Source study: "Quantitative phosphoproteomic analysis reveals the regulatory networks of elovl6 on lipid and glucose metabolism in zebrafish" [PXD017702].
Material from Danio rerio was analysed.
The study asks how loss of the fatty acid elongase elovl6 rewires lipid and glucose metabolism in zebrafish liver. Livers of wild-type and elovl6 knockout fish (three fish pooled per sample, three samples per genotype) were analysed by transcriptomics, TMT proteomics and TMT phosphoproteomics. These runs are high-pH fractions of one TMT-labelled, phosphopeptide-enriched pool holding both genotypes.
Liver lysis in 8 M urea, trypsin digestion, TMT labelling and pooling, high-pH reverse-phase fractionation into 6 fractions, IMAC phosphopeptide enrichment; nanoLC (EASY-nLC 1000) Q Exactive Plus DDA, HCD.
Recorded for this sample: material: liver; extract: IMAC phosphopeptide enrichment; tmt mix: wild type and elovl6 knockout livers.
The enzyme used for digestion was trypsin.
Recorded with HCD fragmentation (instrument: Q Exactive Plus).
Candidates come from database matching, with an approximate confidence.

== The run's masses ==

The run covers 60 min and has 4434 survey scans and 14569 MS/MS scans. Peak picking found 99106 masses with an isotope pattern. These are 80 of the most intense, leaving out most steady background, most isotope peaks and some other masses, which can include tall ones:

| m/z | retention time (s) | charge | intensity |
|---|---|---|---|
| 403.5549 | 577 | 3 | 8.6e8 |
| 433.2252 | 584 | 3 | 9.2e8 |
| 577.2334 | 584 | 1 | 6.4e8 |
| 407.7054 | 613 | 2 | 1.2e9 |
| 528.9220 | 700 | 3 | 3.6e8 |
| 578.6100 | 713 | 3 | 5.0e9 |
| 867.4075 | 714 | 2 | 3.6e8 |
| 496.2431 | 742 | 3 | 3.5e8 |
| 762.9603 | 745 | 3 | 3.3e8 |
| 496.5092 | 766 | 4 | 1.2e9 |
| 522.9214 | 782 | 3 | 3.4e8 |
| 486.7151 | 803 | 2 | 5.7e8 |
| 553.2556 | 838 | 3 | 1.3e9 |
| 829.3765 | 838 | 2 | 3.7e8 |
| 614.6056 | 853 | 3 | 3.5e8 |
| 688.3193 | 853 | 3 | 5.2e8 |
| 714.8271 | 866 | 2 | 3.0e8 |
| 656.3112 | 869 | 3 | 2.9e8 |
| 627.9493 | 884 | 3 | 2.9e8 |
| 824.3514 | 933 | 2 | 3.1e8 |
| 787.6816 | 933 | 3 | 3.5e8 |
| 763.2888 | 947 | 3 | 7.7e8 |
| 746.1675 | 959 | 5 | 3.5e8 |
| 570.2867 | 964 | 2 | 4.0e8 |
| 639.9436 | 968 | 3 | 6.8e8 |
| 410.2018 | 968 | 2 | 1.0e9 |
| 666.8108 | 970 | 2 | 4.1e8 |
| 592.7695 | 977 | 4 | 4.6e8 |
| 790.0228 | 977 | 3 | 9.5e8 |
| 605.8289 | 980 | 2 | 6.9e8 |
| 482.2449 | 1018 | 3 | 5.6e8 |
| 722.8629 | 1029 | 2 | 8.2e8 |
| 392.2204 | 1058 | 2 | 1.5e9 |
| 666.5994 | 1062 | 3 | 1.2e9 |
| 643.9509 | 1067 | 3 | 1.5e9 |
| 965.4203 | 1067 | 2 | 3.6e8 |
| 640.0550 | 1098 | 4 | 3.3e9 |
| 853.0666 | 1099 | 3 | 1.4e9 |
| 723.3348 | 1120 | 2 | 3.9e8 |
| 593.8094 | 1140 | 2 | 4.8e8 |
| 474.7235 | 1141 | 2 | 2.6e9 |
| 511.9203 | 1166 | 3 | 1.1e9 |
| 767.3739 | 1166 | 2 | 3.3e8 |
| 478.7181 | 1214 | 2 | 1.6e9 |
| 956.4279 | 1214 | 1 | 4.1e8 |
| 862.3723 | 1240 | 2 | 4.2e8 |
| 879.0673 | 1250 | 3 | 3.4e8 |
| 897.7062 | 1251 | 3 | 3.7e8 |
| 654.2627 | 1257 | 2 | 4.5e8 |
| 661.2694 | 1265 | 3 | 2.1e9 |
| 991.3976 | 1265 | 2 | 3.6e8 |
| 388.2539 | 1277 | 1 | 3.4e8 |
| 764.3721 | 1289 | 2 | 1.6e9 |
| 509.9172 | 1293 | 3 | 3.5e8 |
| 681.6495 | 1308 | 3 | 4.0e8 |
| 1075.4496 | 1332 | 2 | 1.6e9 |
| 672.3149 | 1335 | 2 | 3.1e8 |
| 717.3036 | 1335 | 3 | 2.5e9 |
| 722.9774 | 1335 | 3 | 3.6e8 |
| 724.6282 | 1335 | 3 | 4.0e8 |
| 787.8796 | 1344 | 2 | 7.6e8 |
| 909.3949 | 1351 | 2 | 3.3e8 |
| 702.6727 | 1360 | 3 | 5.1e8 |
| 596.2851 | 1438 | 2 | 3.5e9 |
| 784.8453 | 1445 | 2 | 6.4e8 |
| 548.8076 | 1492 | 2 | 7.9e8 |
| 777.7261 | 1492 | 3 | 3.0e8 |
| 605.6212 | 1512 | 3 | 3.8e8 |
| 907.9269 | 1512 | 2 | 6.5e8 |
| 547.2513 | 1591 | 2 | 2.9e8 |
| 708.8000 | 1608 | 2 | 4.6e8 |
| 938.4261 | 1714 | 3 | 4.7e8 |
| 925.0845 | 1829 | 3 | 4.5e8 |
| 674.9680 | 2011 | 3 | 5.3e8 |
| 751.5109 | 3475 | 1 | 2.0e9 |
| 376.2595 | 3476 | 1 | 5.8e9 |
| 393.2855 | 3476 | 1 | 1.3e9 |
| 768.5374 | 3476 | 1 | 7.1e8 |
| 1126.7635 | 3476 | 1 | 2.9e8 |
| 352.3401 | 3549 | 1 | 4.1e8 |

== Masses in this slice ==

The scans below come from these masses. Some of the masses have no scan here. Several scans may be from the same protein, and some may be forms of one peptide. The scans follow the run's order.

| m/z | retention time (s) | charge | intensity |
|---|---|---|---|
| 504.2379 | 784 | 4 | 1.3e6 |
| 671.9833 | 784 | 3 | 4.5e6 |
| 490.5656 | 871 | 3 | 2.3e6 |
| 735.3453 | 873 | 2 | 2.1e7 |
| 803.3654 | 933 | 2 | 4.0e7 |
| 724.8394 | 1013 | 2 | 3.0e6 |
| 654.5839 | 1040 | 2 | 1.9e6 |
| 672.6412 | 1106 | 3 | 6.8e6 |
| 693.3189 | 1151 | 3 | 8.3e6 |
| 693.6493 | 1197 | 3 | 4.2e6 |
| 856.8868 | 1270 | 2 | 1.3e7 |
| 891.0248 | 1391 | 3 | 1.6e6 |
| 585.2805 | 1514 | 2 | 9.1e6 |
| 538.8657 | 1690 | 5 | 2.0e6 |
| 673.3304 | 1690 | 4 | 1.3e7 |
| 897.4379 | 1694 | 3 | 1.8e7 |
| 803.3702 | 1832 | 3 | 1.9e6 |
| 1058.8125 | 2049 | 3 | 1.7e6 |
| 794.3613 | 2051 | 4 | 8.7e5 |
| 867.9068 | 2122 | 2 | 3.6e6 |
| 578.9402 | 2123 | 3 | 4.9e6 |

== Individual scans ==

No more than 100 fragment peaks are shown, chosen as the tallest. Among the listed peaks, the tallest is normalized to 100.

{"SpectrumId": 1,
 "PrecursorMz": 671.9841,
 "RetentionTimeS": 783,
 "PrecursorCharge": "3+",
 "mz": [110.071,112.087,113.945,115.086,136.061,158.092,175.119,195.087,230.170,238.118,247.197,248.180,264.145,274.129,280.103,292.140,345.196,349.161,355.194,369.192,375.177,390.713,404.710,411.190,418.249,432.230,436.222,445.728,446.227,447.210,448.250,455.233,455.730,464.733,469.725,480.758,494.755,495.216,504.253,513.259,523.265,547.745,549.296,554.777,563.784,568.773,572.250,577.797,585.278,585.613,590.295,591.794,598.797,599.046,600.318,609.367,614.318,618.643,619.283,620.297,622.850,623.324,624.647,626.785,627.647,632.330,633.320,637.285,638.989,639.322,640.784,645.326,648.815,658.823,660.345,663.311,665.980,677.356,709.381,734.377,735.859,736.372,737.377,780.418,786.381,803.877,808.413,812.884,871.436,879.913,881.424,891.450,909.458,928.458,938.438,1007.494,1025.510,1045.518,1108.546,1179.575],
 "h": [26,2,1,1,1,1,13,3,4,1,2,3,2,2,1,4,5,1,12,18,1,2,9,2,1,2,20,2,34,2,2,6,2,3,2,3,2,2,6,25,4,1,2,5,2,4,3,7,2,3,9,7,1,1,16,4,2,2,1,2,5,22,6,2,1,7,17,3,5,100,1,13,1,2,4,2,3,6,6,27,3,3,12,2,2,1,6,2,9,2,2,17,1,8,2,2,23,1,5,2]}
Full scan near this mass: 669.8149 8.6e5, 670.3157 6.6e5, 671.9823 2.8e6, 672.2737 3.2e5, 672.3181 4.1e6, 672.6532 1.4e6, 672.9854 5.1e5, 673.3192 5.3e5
Peak annotations: imm(H) 110.071 | imm(R-NH3) 112.087 | y1-NH3 158.092 | y1 175.119 | int. GH 195.087 | intact tag 230.170 | int. PGH 292.140 | b1 345.196 | int. PGHG 349.161 | b5(2+) 369.192 | b6(2+) 404.710 | a2 418.249 | y9(2+) 436.222 | b7-H3PO4(2+) 446.227 | y4 448.250 | y10-H2O(2+) 455.730 | y10(2+) 464.733 | b8-H3PO4(2+) 494.755 | b7(2+) 495.216 | y11-H2O(2+) 504.253 | y11(2+) 513.259 | b9-H3PO4(2+) 523.265 | y5 549.296 | y12-H3PO4(2+) 554.777 | b9(2+) 572.250 | y13-H3PO4(2+) 590.295 | b10-H3PO4(2+) 591.794 | b4 600.318 | precursor-H3PO4(3+) 639.322 | b10(2+) 640.784 | b12-H3PO4(2+) 648.815 | y14-H3PO4(2+) 658.823 | precursor-H2O(3+) 665.980 | y7 677.356 | a5 709.381 | y8 734.377 | y16-H3PO4(2+) 735.859 | b5 737.377 | a6 780.418 | y17-H3PO4(2+) 786.381 | b6 808.413 | y9 871.436 | b7-H3PO4 891.450 | y10 928.458 | y11-H2O 1007.494 | y11 1025.510 | b9-H3PO4 1045.518 | y12-H3PO4 1108.546 | y13-H3PO4 1179.575
Proposed peptide: (tmt)-DTPGHAT(ph)PGHGGATSSVR - confident
Source protein: Splicing factor 3B subunit 1 (sf3b1, F1QQZ1)

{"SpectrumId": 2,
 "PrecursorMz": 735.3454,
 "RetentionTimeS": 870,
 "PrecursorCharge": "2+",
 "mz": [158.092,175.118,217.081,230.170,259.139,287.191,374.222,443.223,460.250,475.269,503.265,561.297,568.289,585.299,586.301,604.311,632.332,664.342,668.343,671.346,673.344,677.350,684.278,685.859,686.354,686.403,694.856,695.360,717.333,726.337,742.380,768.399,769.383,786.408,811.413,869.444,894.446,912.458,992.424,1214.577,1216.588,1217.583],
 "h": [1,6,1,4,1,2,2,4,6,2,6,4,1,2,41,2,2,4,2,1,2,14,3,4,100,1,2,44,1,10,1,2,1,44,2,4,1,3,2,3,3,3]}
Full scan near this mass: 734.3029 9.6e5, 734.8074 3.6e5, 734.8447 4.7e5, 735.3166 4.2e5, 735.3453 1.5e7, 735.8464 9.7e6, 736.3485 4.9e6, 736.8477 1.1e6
Peak annotations: y1-NH3 158.092 | y1 175.118 | int. SE 217.081 | intact tag 230.170 | y2-NH3 259.139 | b1 287.191 | b2 374.222 | y4-NH3 443.223 | y4 460.250 | a3 475.269 | b3 503.265 | y5 561.297 | b4-H3PO4 586.301 | y6 632.332 | y7-H2O 671.346 | b4 684.278 | precursor-H3PO4(2+) 686.354 | precursor-H2O(2+) 726.337 | y8-H2O 768.399 | y8-NH3 769.383 | y8 786.408 | b7-H3PO4 811.413 | y9-H3PO4 869.444 | b8-H3PO4 912.458 | b8-H2O 992.424
Proposed peptide: (tmt)-GSET(ph)PGATPSTR - confident
Source protein: Splicing factor 3B subunit 1 (sf3b1, F1QQZ1)

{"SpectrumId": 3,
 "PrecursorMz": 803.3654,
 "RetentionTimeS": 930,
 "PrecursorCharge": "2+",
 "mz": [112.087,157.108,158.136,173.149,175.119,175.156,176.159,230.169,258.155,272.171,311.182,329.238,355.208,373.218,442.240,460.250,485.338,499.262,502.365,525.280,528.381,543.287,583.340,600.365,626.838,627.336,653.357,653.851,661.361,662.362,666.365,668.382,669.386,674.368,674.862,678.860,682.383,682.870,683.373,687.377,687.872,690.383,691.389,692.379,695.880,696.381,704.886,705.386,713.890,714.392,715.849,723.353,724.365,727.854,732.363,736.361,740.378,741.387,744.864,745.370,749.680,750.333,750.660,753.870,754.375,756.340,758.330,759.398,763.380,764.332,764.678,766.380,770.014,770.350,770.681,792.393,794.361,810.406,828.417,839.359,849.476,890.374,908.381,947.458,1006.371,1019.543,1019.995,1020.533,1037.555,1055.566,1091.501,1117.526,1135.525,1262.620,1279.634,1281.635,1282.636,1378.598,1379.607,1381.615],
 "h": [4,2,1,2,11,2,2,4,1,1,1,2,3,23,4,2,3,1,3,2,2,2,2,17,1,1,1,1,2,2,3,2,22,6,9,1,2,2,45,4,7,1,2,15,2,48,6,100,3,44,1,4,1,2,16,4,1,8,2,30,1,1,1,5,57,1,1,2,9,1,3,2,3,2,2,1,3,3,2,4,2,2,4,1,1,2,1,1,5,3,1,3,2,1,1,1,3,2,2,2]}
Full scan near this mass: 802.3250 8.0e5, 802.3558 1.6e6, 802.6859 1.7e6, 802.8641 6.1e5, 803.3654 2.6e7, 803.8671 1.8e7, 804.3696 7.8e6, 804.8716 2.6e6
Peak annotations: imm(R-NH3) 112.087 | y1-H2O 157.108 | y1 175.119 | intact tag 230.169 | y2-H2O 258.155 | b1 329.238 | y3-H2O 355.208 | y3 373.218 | y4-H3PO4 442.240 | b2 485.338 | y5-H3PO4 543.287 | b3-NH3 583.340 | b3 600.365 | b4-H3PO4 669.386 | y7-H3PO4 741.387 | b4-NH3 750.333 | precursor-H3PO4(2+) 754.375 | precursor-H2O(2+) 794.361 | y7 839.359 | y8-H3PO4 908.381 | b6-H2O 947.458 | b8-H3PO4 1135.525
Proposed peptide: (tmt)-VRDS(ph)PTTS(ph)PTR - possible or (tmt)-VRDS(ph)PTT(ph)SPTR - unlikely or (tmt)-VRDS(ph)PTTSPT(ph)R - unlikely or (tmt)-VRDS(ph)PT(ph)TSPTR - unlikely
The site of the modification is ambiguous.
Source protein: 182 kDa tankyrase-1-binding protein (tnks1bp1, G1EIL6)

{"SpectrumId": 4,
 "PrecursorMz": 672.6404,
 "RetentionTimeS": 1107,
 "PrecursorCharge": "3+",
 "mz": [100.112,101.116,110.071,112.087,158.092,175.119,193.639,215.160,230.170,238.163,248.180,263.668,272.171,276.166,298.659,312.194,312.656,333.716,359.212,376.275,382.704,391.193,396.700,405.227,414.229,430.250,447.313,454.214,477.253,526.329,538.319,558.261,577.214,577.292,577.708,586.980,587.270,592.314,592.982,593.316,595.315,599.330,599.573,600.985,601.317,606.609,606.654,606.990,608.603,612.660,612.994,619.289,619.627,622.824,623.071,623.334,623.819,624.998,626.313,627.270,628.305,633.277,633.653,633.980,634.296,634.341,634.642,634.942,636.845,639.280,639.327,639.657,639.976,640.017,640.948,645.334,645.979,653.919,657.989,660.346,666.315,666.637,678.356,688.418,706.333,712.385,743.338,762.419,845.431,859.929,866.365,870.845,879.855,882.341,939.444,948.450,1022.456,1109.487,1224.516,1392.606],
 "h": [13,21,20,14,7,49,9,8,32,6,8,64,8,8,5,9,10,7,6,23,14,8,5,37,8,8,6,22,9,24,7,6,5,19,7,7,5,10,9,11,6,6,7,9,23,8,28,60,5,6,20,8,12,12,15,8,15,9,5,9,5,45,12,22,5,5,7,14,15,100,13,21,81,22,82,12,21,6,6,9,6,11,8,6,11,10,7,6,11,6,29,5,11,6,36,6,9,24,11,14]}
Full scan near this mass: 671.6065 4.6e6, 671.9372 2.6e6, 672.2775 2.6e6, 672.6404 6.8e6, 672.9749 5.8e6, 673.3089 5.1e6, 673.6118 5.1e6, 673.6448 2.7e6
Peak annotations: imm(R-NH3) 112.087 | y1-NH3 158.092 | y1 175.119 | b1(2+) 193.639 | intact tag 230.170 | b3-H3PO4(2+) 263.668 | b4-H3PO4(2+) 312.194 | b3(2+) 312.656 | y3 391.193 | b5(2+) 396.700 | b6-H3PO4(2+) 405.227 | b6(2+) 454.214 | b8-H3PO4(2+) 477.253 | b3-H3PO4 526.329 | y5 577.292 | y12-H2O(2+) 639.280 | precursor-H3PO4(3+) 639.976 | precursor-H2O(3+) 666.637 | y6 706.333 | y7 866.365 | y9 1022.456 | y10 1109.487 | y11 1224.516 | y13 1392.606
Proposed peptide: (tmt)-RAS(ph)PADSGVC(cam)ESVSER - confident
Source protein: Guided entry of tail-anchored proteins factor (camlg, A0A0R4ING6)

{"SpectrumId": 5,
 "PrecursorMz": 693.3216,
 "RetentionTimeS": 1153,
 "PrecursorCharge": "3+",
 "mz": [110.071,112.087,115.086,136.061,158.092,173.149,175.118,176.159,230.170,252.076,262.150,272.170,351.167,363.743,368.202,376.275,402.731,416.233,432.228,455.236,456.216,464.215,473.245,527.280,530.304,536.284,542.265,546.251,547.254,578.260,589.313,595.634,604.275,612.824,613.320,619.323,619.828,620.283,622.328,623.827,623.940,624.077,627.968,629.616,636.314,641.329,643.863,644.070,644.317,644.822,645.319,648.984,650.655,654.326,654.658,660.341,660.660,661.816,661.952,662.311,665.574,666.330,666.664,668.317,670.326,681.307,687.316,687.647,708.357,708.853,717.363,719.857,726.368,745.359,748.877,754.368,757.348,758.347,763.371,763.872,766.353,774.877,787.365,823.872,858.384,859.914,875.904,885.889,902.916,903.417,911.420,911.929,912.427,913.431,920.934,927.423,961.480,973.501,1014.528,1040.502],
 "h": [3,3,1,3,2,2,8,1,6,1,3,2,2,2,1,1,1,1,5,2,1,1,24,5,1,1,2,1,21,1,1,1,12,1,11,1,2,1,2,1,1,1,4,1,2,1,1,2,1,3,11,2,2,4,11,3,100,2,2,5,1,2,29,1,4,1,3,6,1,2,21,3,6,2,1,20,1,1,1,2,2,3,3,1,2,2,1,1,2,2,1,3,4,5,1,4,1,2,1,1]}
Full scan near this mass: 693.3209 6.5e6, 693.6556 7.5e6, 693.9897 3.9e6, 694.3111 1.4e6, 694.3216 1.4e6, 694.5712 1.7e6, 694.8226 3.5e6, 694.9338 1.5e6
Peak annotations: imm(R-NH3) 112.087 | y1-NH3 158.092 | y1 175.118 | intact tag 230.170 | y2 262.150 | b2 432.228 | y4-H2O 455.236 | y4-NH3 456.216 | y4 473.245 | y9-H3PO4(2+) 527.280 | y5-H3PO4 542.265 | b3 547.254 | b4 604.275 | precursor-H3PO4(3+) 660.660 | y6-H3PO4 670.326 | precursor-H2O(3+) 687.316 | precursor-NH3(3+) 687.647 | y13-H3PO4(2+) 717.363 | b11(2+) 719.857 | b12-H3PO4(2+) 754.368 | y13-H2O(2+) 757.348 | y13(2+) 766.353 | y14-H3PO4(2+) 774.877 | y14(2+) 823.872 | b14-H3PO4(2+) 859.914 | b7 927.423 | b8 1040.502
Proposed peptide: (tmt)-SDDGPPELNRQS(ph)PNSR - confident
Source protein: a variant or close relative of Interferon regulatory factor 2-binding protein 2-B (irf2bp2b, Q7T2G1)

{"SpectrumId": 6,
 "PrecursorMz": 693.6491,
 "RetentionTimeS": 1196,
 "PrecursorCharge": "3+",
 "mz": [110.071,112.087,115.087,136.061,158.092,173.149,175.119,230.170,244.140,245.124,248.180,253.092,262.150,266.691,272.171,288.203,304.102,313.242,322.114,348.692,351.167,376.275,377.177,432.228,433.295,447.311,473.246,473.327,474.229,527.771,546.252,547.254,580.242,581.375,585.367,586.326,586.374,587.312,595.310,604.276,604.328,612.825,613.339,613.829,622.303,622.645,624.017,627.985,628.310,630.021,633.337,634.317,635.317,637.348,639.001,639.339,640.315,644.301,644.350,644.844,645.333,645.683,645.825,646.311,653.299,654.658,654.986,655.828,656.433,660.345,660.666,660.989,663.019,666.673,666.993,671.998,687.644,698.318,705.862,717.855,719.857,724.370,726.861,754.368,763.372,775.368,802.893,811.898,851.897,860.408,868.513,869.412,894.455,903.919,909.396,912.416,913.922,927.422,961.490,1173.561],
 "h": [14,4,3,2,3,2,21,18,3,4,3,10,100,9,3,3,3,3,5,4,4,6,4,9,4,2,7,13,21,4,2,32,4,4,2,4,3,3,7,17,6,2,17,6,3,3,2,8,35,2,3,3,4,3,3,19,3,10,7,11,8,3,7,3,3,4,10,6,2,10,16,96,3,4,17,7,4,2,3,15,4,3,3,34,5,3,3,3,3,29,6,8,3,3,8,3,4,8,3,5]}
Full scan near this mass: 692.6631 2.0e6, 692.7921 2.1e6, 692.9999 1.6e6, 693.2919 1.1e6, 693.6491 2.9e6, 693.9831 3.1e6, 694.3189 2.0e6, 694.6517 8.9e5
Against scan 5, the neutral mass is about 0.98 Da heavier. Shared peaks include scan 5's b2, b3, b4, b7, b11(2+), y1 and y2. Moved by the same mass: that scan's y4 to 474.229.
Peak annotations: imm(R-NH3) 112.087 | y1-NH3 158.092 | y1 175.119 | intact tag 230.170 | y2-H2O 244.140 | y2-NH3 245.124 | y2 262.150 | y3 377.177 | b2 432.228 | y4 474.229 | y9-H3PO4(2+) 527.771 | b3 547.254 | b4 604.276 | b10(2+) 655.828 | precursor-H3PO4(3+) 660.989 | precursor-H2O(3+) 687.644 | y13-H3PO4(2+) 717.855 | b11(2+) 719.857 | b12-H3PO4(2+) 754.368 | y14-H3PO4(2+) 775.368 | b13-H3PO4(2+) 802.893 | b14-H3PO4(2+) 860.408 | b15-H3PO4(2+) 903.919 | b14(2+) 909.396 | b7 927.422
Proposed peptide: (tmt)-SDDGPPELNRQS(ph)PN(deam)SR - probable
Source protein: a variant or close relative of Interferon regulatory factor 2-binding protein 2-B (irf2bp2b, Q7T2G1)

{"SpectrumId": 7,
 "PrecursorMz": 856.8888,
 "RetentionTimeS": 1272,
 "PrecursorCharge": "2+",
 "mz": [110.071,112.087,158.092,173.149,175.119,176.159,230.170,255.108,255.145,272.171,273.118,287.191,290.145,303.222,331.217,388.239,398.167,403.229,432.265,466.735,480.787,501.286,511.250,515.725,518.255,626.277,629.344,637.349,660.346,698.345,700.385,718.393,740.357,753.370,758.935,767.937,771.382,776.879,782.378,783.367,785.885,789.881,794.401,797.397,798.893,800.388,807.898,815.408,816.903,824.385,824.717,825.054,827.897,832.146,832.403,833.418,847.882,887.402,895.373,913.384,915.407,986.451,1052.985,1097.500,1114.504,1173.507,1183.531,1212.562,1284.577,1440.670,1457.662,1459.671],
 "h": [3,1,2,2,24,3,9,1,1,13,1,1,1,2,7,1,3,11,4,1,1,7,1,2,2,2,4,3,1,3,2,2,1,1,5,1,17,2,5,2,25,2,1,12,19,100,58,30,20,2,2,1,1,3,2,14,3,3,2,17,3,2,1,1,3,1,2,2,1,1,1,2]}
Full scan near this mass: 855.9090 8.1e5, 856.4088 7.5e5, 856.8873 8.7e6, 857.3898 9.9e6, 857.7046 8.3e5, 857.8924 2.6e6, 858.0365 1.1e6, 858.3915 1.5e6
Peak annotations: imm(R-NH3) 112.087 | y1-NH3 158.092 | y1 175.119 | intact tag 230.170 | y2-NH3 273.118 | y2 290.145 | a1 303.222 | b1 331.217 | int. DPGQ 398.167 | y3 403.229 | b2 432.265 | b3-H3PO4 501.286 | int. PGQDL 511.250 | y4 518.255 | int. PGQDLD 626.277 | b4-H3PO4 629.344 | b5-H3PO4 700.385 | y7-H2O 782.378 | y7-NH3 783.367 | y7 800.388 | precursor-H3PO4(2+) 807.898 | b6-H3PO4 815.408 | precursor-H2O(2+) 847.882 | b6-H2O 895.373 | b6 913.384 | y8 915.407 | y9 986.451 | y10 1114.504 | y11-H3PO4 1183.531 | b10-H3PO4 1212.562 | y12-H3PO4 1284.577 | b12-H3PO4 1440.670
Proposed peptide: (tmt)-TTS(ph)QADPGQDLDR - confident
Source protein: Uncharacterized protein wu:fi37e09 isoform X1 (wu:fi37e09, A0A8M1RI06)

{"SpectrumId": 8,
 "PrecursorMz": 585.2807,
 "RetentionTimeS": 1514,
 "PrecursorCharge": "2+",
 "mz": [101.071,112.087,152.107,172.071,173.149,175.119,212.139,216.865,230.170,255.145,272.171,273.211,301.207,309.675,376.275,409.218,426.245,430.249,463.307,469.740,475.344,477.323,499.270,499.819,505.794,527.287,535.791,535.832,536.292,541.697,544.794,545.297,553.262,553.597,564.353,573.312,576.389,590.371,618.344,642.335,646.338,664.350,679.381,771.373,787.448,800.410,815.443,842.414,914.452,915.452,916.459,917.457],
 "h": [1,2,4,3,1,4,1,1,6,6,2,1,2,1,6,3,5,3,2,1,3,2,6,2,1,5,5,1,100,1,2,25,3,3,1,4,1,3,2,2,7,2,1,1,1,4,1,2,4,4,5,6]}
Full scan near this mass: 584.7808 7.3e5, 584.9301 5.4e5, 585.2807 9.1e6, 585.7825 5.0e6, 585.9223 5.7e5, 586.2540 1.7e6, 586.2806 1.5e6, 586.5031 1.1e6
Peak annotations: imm(R-NH3) 112.087 | y1 175.119 | intact tag 230.170 | y2-NH3 255.145 | y2 272.171 | a1 273.211 | b1 301.207 | y4-NH3 409.218 | y4 426.245 | b2 430.249 | b3-H3PO4 499.270 | precursor-H3PO4(2+) 536.292 | y5 573.312 | y6-H3PO4 642.335 | b4-H3PO4 646.338 | y7-H3PO4 771.373 | b6-H3PO4 800.410
Proposed peptide: (tmt)-AES(ph)FPGPR - confident
Source protein: E3 ubiquitin-protein ligase RNF10 (rnf10, B0UXR5)

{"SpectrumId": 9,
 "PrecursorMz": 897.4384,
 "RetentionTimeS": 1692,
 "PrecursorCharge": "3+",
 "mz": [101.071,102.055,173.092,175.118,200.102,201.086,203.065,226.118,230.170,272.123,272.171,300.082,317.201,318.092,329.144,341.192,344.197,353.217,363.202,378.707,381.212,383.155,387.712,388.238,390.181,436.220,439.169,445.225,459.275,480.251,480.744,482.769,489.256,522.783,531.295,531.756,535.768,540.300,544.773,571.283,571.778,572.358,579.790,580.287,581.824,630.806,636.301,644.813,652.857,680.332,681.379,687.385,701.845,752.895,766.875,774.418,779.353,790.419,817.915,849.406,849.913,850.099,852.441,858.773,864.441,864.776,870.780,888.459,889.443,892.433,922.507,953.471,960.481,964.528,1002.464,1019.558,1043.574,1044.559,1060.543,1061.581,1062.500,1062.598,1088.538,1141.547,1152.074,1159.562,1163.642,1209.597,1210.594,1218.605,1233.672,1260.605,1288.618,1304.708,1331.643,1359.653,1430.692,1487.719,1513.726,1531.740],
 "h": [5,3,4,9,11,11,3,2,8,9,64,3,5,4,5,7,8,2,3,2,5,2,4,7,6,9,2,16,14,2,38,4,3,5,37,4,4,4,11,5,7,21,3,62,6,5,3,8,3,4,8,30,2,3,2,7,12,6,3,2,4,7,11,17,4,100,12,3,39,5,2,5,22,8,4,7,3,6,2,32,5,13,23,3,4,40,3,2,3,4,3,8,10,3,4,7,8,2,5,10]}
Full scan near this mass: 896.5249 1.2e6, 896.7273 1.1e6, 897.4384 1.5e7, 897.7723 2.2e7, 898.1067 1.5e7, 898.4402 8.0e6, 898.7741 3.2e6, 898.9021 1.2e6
Peak annotations: imm(Q) 101.071 | imm(E) 102.055 | int. AT 173.092 | y1 175.118 | int. AQ 200.102 | int. AE 201.086 | int. DS 203.065 | intact tag 230.170 | int. AEA 272.123 | y2 272.171 | int. DSD-H2O 300.082 | b1 317.201 | int. DSD 318.092 | int. QAE 329.144 | y3-H3PO4 341.192 | int. PPSV 381.212 | b2 388.238 | y6(2+) 390.181 | y3 439.169 | b3 459.275 | y9-H3PO4(2+) 482.769 | y10-H3PO4(2+) 531.295 | y9(2+) 531.756 | y10-H2O(2+) 571.283 | b4 572.358 | y10(2+) 580.287 | y11-H3PO4(2+) 581.824 | y11(2+) 630.806 | y13-H3PO4(2+) 652.857 | y6-H3PO4 681.379 | b5 687.385 | y13(2+) 701.845 | y15-H3PO4(2+) 752.895 | b6 774.418 | y6 779.353 | y17-H3PO4(2+) 852.441 | precursor-H3PO4(3+) 864.776 | b7 889.443 | y17-H2O(2+) 892.433 | y19-H3PO4(2+) 953.471 | b8 960.481 | y9-H3PO4 964.528 | y19(2+) 1002.464 | a9 1060.543 | y10-H3PO4 1061.581 | y9 1062.500 | b9 1088.538 | b23-H3PO4(2+) 1209.597 | y12-H3PO4 1233.672 | y11 1260.605 | b11 1288.618 | y13-H3PO4 1304.708 | y12 1331.643 | b12 1359.653 | b13 1430.692 | b14-H2O 1513.726 | b14 1531.740
Proposed peptide: (tmt)-SAALDSDAQAEAATPPSVPSRS(ph)PR - confident
Source protein: 182 kDa tankyrase-1-binding protein (tnks1bp1, G1EIL6)

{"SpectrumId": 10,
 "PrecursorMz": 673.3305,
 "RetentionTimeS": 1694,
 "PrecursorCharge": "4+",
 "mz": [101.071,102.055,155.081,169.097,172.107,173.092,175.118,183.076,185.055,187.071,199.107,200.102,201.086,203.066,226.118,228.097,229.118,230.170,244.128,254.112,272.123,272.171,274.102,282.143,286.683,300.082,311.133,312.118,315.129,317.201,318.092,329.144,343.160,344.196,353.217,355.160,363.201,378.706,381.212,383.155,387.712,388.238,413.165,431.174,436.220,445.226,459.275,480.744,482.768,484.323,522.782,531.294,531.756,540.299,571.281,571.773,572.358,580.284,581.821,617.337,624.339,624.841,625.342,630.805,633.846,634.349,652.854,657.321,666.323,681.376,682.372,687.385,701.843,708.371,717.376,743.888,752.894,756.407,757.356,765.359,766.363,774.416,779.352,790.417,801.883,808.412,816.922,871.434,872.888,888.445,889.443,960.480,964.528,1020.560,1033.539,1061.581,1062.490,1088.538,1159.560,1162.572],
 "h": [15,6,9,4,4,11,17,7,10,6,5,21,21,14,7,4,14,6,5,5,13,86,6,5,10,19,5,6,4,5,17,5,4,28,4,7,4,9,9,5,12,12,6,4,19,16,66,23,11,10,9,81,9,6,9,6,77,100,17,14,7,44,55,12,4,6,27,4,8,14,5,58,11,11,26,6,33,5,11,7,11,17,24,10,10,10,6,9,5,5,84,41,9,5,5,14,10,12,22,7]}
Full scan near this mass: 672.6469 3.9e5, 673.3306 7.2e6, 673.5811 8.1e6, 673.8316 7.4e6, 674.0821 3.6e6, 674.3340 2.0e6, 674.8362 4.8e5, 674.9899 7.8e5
Same neutral mass as scan 9, in a different charge state and at about the same time. Recurring here: scan 9's b9, y1, y2, y6, y9(2+), y10(2+), y11(2+) and y13(2+).
Peak annotations: imm(Q) 101.071 | imm(E) 102.055 | int. AT-H2O 155.081 | int. AQ-CO 172.107 | int. AT 173.092 | y1 175.118 | int. AE-H2O 183.076 | int. DS-H2O 185.055 | int. DA 187.071 | int. TP 199.107 | int. AQ 200.102 | int. AE 201.086 | int. DS 203.066 | int. AAT-H2O 226.118 | int. LD 229.118 | intact tag 230.170 | int. AAT 244.128 | int. AEA-H2O 254.112 | int. AEA 272.123 | y2 272.171 | int. SDA 274.102 | int. PPS 282.143 | int. DSD-H2O 300.082 | int. QAE-H2O 311.133 | int. DAQ 315.129 | b1 317.201 | int. DSD 318.092 | int. QAE 329.144 | int. AEAA 343.160 | int. PPSV 381.212 | b2 388.238 | int. LDSD 431.174 | b3 459.275 | y9-H3PO4(2+) 482.768 | y10-H3PO4(2+) 531.294 | y9(2+) 531.756 | y10-H2O(2+) 571.281 | y10-NH3(2+) 571.773 | b4 572.358 | y10(2+) 580.284 | y11-H3PO4(2+) 581.821 | y12-H3PO4(2+) 617.337 | int. PSVPSR 624.339 | y11(2+) 630.805 | y13-H3PO4(2+) 652.854 | y12-H2O(2+) 657.321 | y12(2+) 666.323 | y6-H3PO4 681.376 | b5 687.385 | y13(2+) 701.843 | y14-H3PO4(2+) 717.376 | y15-H3PO4(2+) 752.894 | b6-H2O 756.407 | y14-H2O(2+) 757.356 | y14(2+) 766.363 | b6 774.416 | y6 779.352 | y15(2+) 801.883 | y16-H3PO4(2+) 816.922 | b7-H2O 871.434 | b7 889.443 | b8 960.480 | y9-H3PO4 964.528 | y10-H3PO4 1061.581 | b9 1088.538
Proposed peptide: (tmt)-SAALDSDAQAEAATPPSVPSRS(ph)PR - probable or (tmt)-SAALDSDAQAEAATPPSVPS(ph)RSPR - unlikely
The site of the modification is ambiguous.
Source protein: 182 kDa tankyrase-1-binding protein (tnks1bp1, G1EIL6)

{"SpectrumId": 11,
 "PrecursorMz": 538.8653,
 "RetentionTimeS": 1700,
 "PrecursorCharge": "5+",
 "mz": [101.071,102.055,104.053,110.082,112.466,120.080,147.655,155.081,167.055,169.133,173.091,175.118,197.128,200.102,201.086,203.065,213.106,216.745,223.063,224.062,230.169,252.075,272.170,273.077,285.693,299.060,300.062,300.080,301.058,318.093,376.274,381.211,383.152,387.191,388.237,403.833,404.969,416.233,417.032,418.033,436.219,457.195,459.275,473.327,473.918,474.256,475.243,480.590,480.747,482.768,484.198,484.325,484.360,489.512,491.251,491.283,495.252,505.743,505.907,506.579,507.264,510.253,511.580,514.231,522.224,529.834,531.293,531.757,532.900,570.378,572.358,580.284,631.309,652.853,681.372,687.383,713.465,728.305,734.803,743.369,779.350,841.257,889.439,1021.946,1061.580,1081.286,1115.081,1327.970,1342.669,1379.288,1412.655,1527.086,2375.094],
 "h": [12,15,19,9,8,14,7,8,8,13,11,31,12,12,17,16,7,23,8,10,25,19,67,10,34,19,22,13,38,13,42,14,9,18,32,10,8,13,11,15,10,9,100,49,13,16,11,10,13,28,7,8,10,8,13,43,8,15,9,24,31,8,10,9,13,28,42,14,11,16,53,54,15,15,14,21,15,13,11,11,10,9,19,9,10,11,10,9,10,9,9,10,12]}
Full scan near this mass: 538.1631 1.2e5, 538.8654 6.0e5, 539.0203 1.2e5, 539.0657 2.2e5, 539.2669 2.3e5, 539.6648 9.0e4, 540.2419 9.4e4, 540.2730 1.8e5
Same neutral mass as scan 10, in a different charge state and at about the same time. Recurring here: that scan's b4, b5, b7, y1, y2, y6, y9(2+) and y10(2+).
Peak annotations: imm(Q) 101.071 | imm(E) 102.055 | y1 175.118 | intact tag 230.169 | y2 272.170 | int. DSD-H2O 300.080 | int. DSD 318.093 | int. PPSV 381.211 | y10(3+) 387.191 | b2 388.237 | b3 459.275 | y9-H3PO4(2+) 482.768 | y10-H3PO4(2+) 531.293 | y9(2+) 531.757 | b4 572.358 | y10(2+) 580.284 | y13-H3PO4(2+) 652.853 | y6-H3PO4 681.372 | b5 687.383 | y6 779.350 | b7 889.439 | y10-H3PO4 1061.580
Proposed peptide: (tmt)-SAALDSDAQAEAATPPSVPSRS(ph)PR - likely or (tmt)-SAALDSDAQAEAATPPSVPS(ph)RSPR - unlikely
The site of the modification is ambiguous.
Source protein: 182 kDa tankyrase-1-binding protein (tnks1bp1, G1EIL6)

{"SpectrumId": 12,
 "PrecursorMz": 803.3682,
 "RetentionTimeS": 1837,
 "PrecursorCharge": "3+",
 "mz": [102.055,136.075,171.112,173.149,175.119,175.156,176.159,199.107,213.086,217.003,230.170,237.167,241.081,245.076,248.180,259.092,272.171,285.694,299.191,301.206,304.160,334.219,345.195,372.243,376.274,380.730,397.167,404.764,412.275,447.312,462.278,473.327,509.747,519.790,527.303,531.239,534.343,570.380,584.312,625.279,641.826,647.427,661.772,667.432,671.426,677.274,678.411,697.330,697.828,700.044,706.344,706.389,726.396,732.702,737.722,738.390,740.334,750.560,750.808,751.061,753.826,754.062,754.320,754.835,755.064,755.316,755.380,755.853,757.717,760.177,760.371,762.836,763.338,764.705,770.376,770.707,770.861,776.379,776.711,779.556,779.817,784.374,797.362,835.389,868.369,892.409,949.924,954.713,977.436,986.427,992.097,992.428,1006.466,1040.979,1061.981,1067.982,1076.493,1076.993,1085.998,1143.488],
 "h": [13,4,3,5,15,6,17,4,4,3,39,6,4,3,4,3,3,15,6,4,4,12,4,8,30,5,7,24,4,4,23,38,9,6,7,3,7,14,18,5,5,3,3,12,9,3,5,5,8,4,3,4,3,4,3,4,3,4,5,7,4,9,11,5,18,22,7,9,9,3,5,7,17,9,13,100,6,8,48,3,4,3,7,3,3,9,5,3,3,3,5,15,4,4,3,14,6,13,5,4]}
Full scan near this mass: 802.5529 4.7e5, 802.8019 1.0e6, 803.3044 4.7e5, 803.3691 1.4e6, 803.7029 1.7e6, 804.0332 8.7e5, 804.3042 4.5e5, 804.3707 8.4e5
Peak annotations: imm(E) 102.055 | imm(Y) 136.075 | intact tag 230.170 | y1 376.274 | b1 397.167 | y4(2+) 404.764 | b2-H3PO4 412.275 | y5(2+) 462.278 | y6(2+) 519.790 | b3-H3PO4 527.303 | y7(2+) 584.312 | b3 625.279 | y8(2+) 641.826 | y3-NH3 678.411 | y9-NH3(2+) 697.828 | y9(2+) 706.344 | precursor-H3PO4(3+) 770.707 | y10(2+) 770.861 | precursor-H2O(3+) 797.362 | y11(2+) 835.389 | b5 868.369 | y12(2+) 892.409 | y13(2+) 949.924 | y14(2+) 1006.466 | b8-H3PO4 1143.488
Proposed peptide: (tmt)-S(ph)IDNEEEDEDDIYRK(tmt) - confident
Source protein: Sorting nexin-29 (snx29, A0ACD6B5D4)

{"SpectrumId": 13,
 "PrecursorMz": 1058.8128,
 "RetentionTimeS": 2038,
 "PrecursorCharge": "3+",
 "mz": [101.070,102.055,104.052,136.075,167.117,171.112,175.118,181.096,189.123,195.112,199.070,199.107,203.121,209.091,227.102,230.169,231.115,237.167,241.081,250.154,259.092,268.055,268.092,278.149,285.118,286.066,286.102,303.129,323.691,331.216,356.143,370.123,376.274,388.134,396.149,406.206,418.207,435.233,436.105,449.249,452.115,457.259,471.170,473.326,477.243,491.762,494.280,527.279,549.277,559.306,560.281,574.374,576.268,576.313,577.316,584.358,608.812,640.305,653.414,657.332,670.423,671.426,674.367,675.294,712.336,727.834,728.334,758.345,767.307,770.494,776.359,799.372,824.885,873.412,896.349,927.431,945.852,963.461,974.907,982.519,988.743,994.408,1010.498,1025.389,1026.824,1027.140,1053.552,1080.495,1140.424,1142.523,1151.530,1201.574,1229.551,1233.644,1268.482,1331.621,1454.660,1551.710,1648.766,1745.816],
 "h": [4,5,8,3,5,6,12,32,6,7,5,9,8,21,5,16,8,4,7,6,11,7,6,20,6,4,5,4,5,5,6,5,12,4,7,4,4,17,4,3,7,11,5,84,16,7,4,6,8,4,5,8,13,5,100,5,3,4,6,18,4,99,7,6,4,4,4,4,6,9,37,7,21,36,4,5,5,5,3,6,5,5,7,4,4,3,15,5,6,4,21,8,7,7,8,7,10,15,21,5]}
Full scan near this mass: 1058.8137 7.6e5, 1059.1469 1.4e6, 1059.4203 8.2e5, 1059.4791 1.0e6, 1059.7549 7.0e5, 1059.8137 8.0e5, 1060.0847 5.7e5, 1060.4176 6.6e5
Peak annotations: imm(Q) 101.070 | imm(Y) 136.075 | y1 175.118 | intact tag 230.169 | int. QSS-H2O 285.118 | int. QSS 303.129 | b1 331.216 | int. PPPN 406.206 | y3-NH3 418.207 | y3 435.233 | int. PPPNA 477.243 | b2 494.280 | y4 549.277 | b3-H3PO4 577.316 | b4-H3PO4 674.367 | b3 675.294 | y5 712.336 | y12(2+) 727.834 | y12(2+) iso1 728.334 | y13(2+) 776.359 | y6 799.372 | y14(2+) 824.885 | y15(2+) 873.412 | y7 927.431 | y17-H3PO4(2+) 963.461 | b7-H3PO4 982.519 | b8-H3PO4 1053.552 | b7 1080.495 | y9 1142.523 | b8 1151.530 | y22-H3PO4(2+) 1201.574 | y10 1229.551 | b10-H3PO4 1331.621 | y12 1454.660 | y13 1551.710 | y14 1648.766 | y15 1745.816
Proposed peptide: (tmt)-TYT(ph)PPPNAPT(ph)PPPPQSSQQSYNPYR - confident
Source protein: SEC23-interacting protein (sec23ip, Q08BR7)

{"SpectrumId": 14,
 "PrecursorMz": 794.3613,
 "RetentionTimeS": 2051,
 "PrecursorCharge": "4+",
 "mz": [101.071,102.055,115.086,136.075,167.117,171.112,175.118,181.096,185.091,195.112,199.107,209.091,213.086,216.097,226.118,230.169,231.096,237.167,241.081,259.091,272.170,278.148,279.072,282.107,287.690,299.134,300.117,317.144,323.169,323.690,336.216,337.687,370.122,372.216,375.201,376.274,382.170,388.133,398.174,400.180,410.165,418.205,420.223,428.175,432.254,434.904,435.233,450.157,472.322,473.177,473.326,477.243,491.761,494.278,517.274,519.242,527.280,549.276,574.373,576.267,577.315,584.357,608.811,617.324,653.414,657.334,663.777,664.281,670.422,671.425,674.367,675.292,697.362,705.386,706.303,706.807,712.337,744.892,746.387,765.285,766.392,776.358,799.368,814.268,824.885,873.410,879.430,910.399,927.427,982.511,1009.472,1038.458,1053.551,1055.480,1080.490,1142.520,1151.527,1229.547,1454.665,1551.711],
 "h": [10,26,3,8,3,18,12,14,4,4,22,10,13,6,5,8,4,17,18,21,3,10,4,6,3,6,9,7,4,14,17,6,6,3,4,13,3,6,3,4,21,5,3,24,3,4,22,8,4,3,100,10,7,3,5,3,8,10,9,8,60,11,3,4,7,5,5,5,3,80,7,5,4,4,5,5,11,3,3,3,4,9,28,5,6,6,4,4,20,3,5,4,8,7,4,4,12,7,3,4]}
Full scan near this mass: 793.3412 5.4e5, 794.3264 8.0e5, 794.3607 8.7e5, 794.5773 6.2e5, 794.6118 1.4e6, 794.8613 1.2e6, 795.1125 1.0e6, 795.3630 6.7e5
Same neutral mass as scan 13, in a different charge state and at about the same time. Shared peaks include that scan's y7, y9, y10, y12, y13, y13(2+), y14(2+) and y15(2+).
Peak annotations: imm(Q) 101.071 | imm(Y) 136.075 | y1 175.118 | intact tag 230.169 | int. PPQ 323.169 | int. PQSS 400.180 | y3-NH3 418.205 | int. PPPQ 420.223 | y3 435.233 | int. T(ph)PPP 473.177 | int. PPPNA 477.243 | b2 494.278 | int. PPPPQ 517.274 | y8-H2O(2+) 519.242 | y4 549.276 | b3-H3PO4 577.315 | b4-H3PO4 674.367 | b3 675.292 | y5 712.337 | y13(2+) 776.358 | y6 799.368 | y14(2+) 824.885 | y15(2+) 873.410 | y7-NH3 910.399 | y7 927.427 | b7-H3PO4 982.511 | y8-NH3 1038.458 | b8-H3PO4 1053.551 | y8 1055.480 | b7 1080.490 | y9 1142.520 | b8 1151.527 | y10 1229.547 | y12 1454.665 | y13 1551.711
Proposed peptide: (tmt)-TYT(ph)PPPNAPT(ph)PPPPQSSQQSYNPYR - confident
Source protein: SEC23-interacting protein (sec23ip, Q08BR7)

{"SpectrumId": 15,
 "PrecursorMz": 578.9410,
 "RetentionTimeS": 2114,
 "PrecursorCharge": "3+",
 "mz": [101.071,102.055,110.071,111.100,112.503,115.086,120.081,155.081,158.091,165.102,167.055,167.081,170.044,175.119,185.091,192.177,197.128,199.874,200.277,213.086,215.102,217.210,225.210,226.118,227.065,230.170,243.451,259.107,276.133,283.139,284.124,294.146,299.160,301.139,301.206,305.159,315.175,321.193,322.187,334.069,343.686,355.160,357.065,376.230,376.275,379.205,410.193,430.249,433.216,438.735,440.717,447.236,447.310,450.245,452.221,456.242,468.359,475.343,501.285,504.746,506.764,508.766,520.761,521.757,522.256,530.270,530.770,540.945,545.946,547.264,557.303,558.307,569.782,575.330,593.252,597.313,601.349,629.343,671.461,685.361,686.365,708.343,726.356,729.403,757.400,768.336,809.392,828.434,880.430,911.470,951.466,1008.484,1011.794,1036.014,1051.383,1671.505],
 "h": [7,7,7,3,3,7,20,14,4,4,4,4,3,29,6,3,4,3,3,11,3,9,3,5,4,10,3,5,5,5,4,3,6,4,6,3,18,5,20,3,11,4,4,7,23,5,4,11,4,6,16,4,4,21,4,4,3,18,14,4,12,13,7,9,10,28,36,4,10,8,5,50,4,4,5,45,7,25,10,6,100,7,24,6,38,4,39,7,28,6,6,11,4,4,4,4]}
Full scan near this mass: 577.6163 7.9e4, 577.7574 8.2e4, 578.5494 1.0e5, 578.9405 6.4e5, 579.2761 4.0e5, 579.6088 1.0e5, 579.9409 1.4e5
Peak annotations: imm(Q) 101.071 | imm(E) 102.055 | imm(F) 120.081 | y1-NH3 158.091 | y1 175.119 | intact tag 230.170 | int. FQ 276.133 | y4(2+) 299.160 | b1 301.206 | y2-NH3 305.159 | y2 322.187 | b2 430.249 | y3-NH3 433.216 | y7-H3PO4(2+) 440.717 | y3 450.245 | b3 501.285 | y9-H3PO4(2+) 504.746 | b4 558.307 | y4 597.313 | a5 601.349 | b5 629.343 | b6 686.365 | y5-H2O 708.343 | y5 726.356 | a7 729.403 | b7 757.400 | y6-H3PO4 809.392 | b8 828.434 | y7-H3PO4 880.430 | b9-H3PO4 911.470 | y8-H3PO4 951.466 | y9-H3PO4 1008.484
Proposed peptide: (tmt)-AEAGAGAAT(ph)EFQFR - confident
Source protein: Ribosomal protein S10 (rps10, Q7T1J9)

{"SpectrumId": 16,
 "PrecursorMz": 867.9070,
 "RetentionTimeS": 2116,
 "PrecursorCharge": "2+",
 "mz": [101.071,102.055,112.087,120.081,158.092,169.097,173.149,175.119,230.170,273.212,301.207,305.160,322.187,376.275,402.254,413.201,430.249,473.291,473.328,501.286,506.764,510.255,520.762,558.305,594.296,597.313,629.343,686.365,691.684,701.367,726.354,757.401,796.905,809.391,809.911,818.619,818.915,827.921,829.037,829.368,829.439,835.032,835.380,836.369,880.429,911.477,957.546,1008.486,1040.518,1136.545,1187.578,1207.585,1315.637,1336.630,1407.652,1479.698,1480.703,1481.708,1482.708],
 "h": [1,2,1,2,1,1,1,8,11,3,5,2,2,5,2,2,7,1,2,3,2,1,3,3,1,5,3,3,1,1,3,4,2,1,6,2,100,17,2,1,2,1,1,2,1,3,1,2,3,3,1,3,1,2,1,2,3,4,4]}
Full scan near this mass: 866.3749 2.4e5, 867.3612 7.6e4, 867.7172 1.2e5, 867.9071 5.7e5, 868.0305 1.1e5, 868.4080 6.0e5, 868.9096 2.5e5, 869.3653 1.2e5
Same neutral mass as scan 15, at another charge and at about the same time. Shared peaks include that scan's b4, b5, b6, b7, y1, y2, y4 and y5.
Peak annotations: imm(Q) 101.071 | imm(E) 102.055 | imm(R-NH3) 112.087 | imm(F) 120.081 | y1-NH3 158.092 | y1 175.119 | intact tag 230.170 | a1 273.212 | b1 301.207 | y2-NH3 305.160 | y2 322.187 | a2 402.254 | b2 430.249 | a3 473.291 | b3 501.286 | b4 558.305 | y4 597.313 | b5 629.343 | b6 686.365 | y5 726.354 | b7 757.401 | y6-H3PO4 809.391 | precursor-H3PO4(2+) 818.915 | y7-H3PO4 880.429 | b9-H3PO4 911.477 | y9-H3PO4 1008.486 | b10-H3PO4 1040.518 | y11-H3PO4 1136.545 | b11-H3PO4 1187.578 | y12-H3PO4 1207.585 | b12-H3PO4 1315.637 | y13-H3PO4 1336.630
Proposed peptide: (tmt)-AEAGAGAAT(ph)EFQFR - confident
Source protein: Ribosomal protein S10 (rps10, Q7T1J9)

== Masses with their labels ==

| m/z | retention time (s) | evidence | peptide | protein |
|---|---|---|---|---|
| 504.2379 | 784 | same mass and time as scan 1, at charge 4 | (tmt)-DTPGHAT(ph)PGHGGATSSVR | sf3b1 |
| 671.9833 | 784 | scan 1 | (tmt)-DTPGHAT(ph)PGHGGATSSVR | sf3b1 |
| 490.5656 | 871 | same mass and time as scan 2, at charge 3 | (tmt)-GSET(ph)PGATPSTR | sf3b1 |
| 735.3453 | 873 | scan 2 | (tmt)-GSET(ph)PGATPSTR | sf3b1 |
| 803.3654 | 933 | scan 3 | (tmt)-VRDS(ph)PTTS(ph)PTR (site uncertain) | tnks1bp1 |
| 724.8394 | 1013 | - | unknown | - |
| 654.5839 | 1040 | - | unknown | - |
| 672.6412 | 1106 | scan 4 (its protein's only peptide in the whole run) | (tmt)-RAS(ph)PADSGVC(cam)ESVSER | camlg (rests on one peptide) |
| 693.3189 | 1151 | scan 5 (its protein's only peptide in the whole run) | (tmt)-SDDGPPELNRQS(ph)PNSR | a variant or close relative of irf2bp2b (rests on one peptide) |
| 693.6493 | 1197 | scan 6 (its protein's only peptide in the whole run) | (tmt)-SDDGPPELNRQS(ph)PN(deam)SR | a variant or close relative of irf2bp2b (rests on one peptide) |
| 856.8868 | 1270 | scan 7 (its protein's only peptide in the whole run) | (tmt)-TTS(ph)QADPGQDLDR | wu:fi37e09 (rests on one peptide) |
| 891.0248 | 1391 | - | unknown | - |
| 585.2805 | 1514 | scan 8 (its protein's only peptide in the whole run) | (tmt)-AES(ph)FPGPR | rnf10 (rests on one peptide) |
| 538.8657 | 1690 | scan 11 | (tmt)-SAALDSDAQAEAATPPSVPSRS(ph)PR (site uncertain) | tnks1bp1 |
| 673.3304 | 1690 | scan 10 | (tmt)-SAALDSDAQAEAATPPSVPSRS(ph)PR (site uncertain) | tnks1bp1 |
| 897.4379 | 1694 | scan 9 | (tmt)-SAALDSDAQAEAATPPSVPSRS(ph)PR | tnks1bp1 |
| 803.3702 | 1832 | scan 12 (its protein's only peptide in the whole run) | (tmt)-S(ph)IDNEEEDEDDIYRK(tmt) | snx29 (rests on one peptide) |
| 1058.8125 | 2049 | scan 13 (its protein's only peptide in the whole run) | (tmt)-TYT(ph)PPPNAPT(ph)PPPPQSSQQSYNPYR | sec23ip (rests on one peptide) |
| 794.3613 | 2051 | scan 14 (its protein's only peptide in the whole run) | (tmt)-TYT(ph)PPPNAPT(ph)PPPPQSSQQSYNPYR | sec23ip (rests on one peptide) |
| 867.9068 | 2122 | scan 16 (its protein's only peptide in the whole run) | (tmt)-AEAGAGAAT(ph)EFQFR | rps10 (rests on one peptide) |
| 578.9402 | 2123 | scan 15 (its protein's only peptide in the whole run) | (tmt)-AEAGAGAAT(ph)EFQFR | rps10 (rests on one peptide) |

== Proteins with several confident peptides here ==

- Scans 1 and 2: 2 peptides of Splicing factor 3B subunit 1 (sf3b1, F1QQZ1). These scans cover residues 253-264 and 283-300 of its 1315 residues.
- Scans 3, 9, 10 and 11: 2 peptides of 182 kDa tankyrase-1-binding protein (tnks1bp1, G1EIL6). These scans cover residues 1084-1094 and 1355-1378 of its 1422 residues.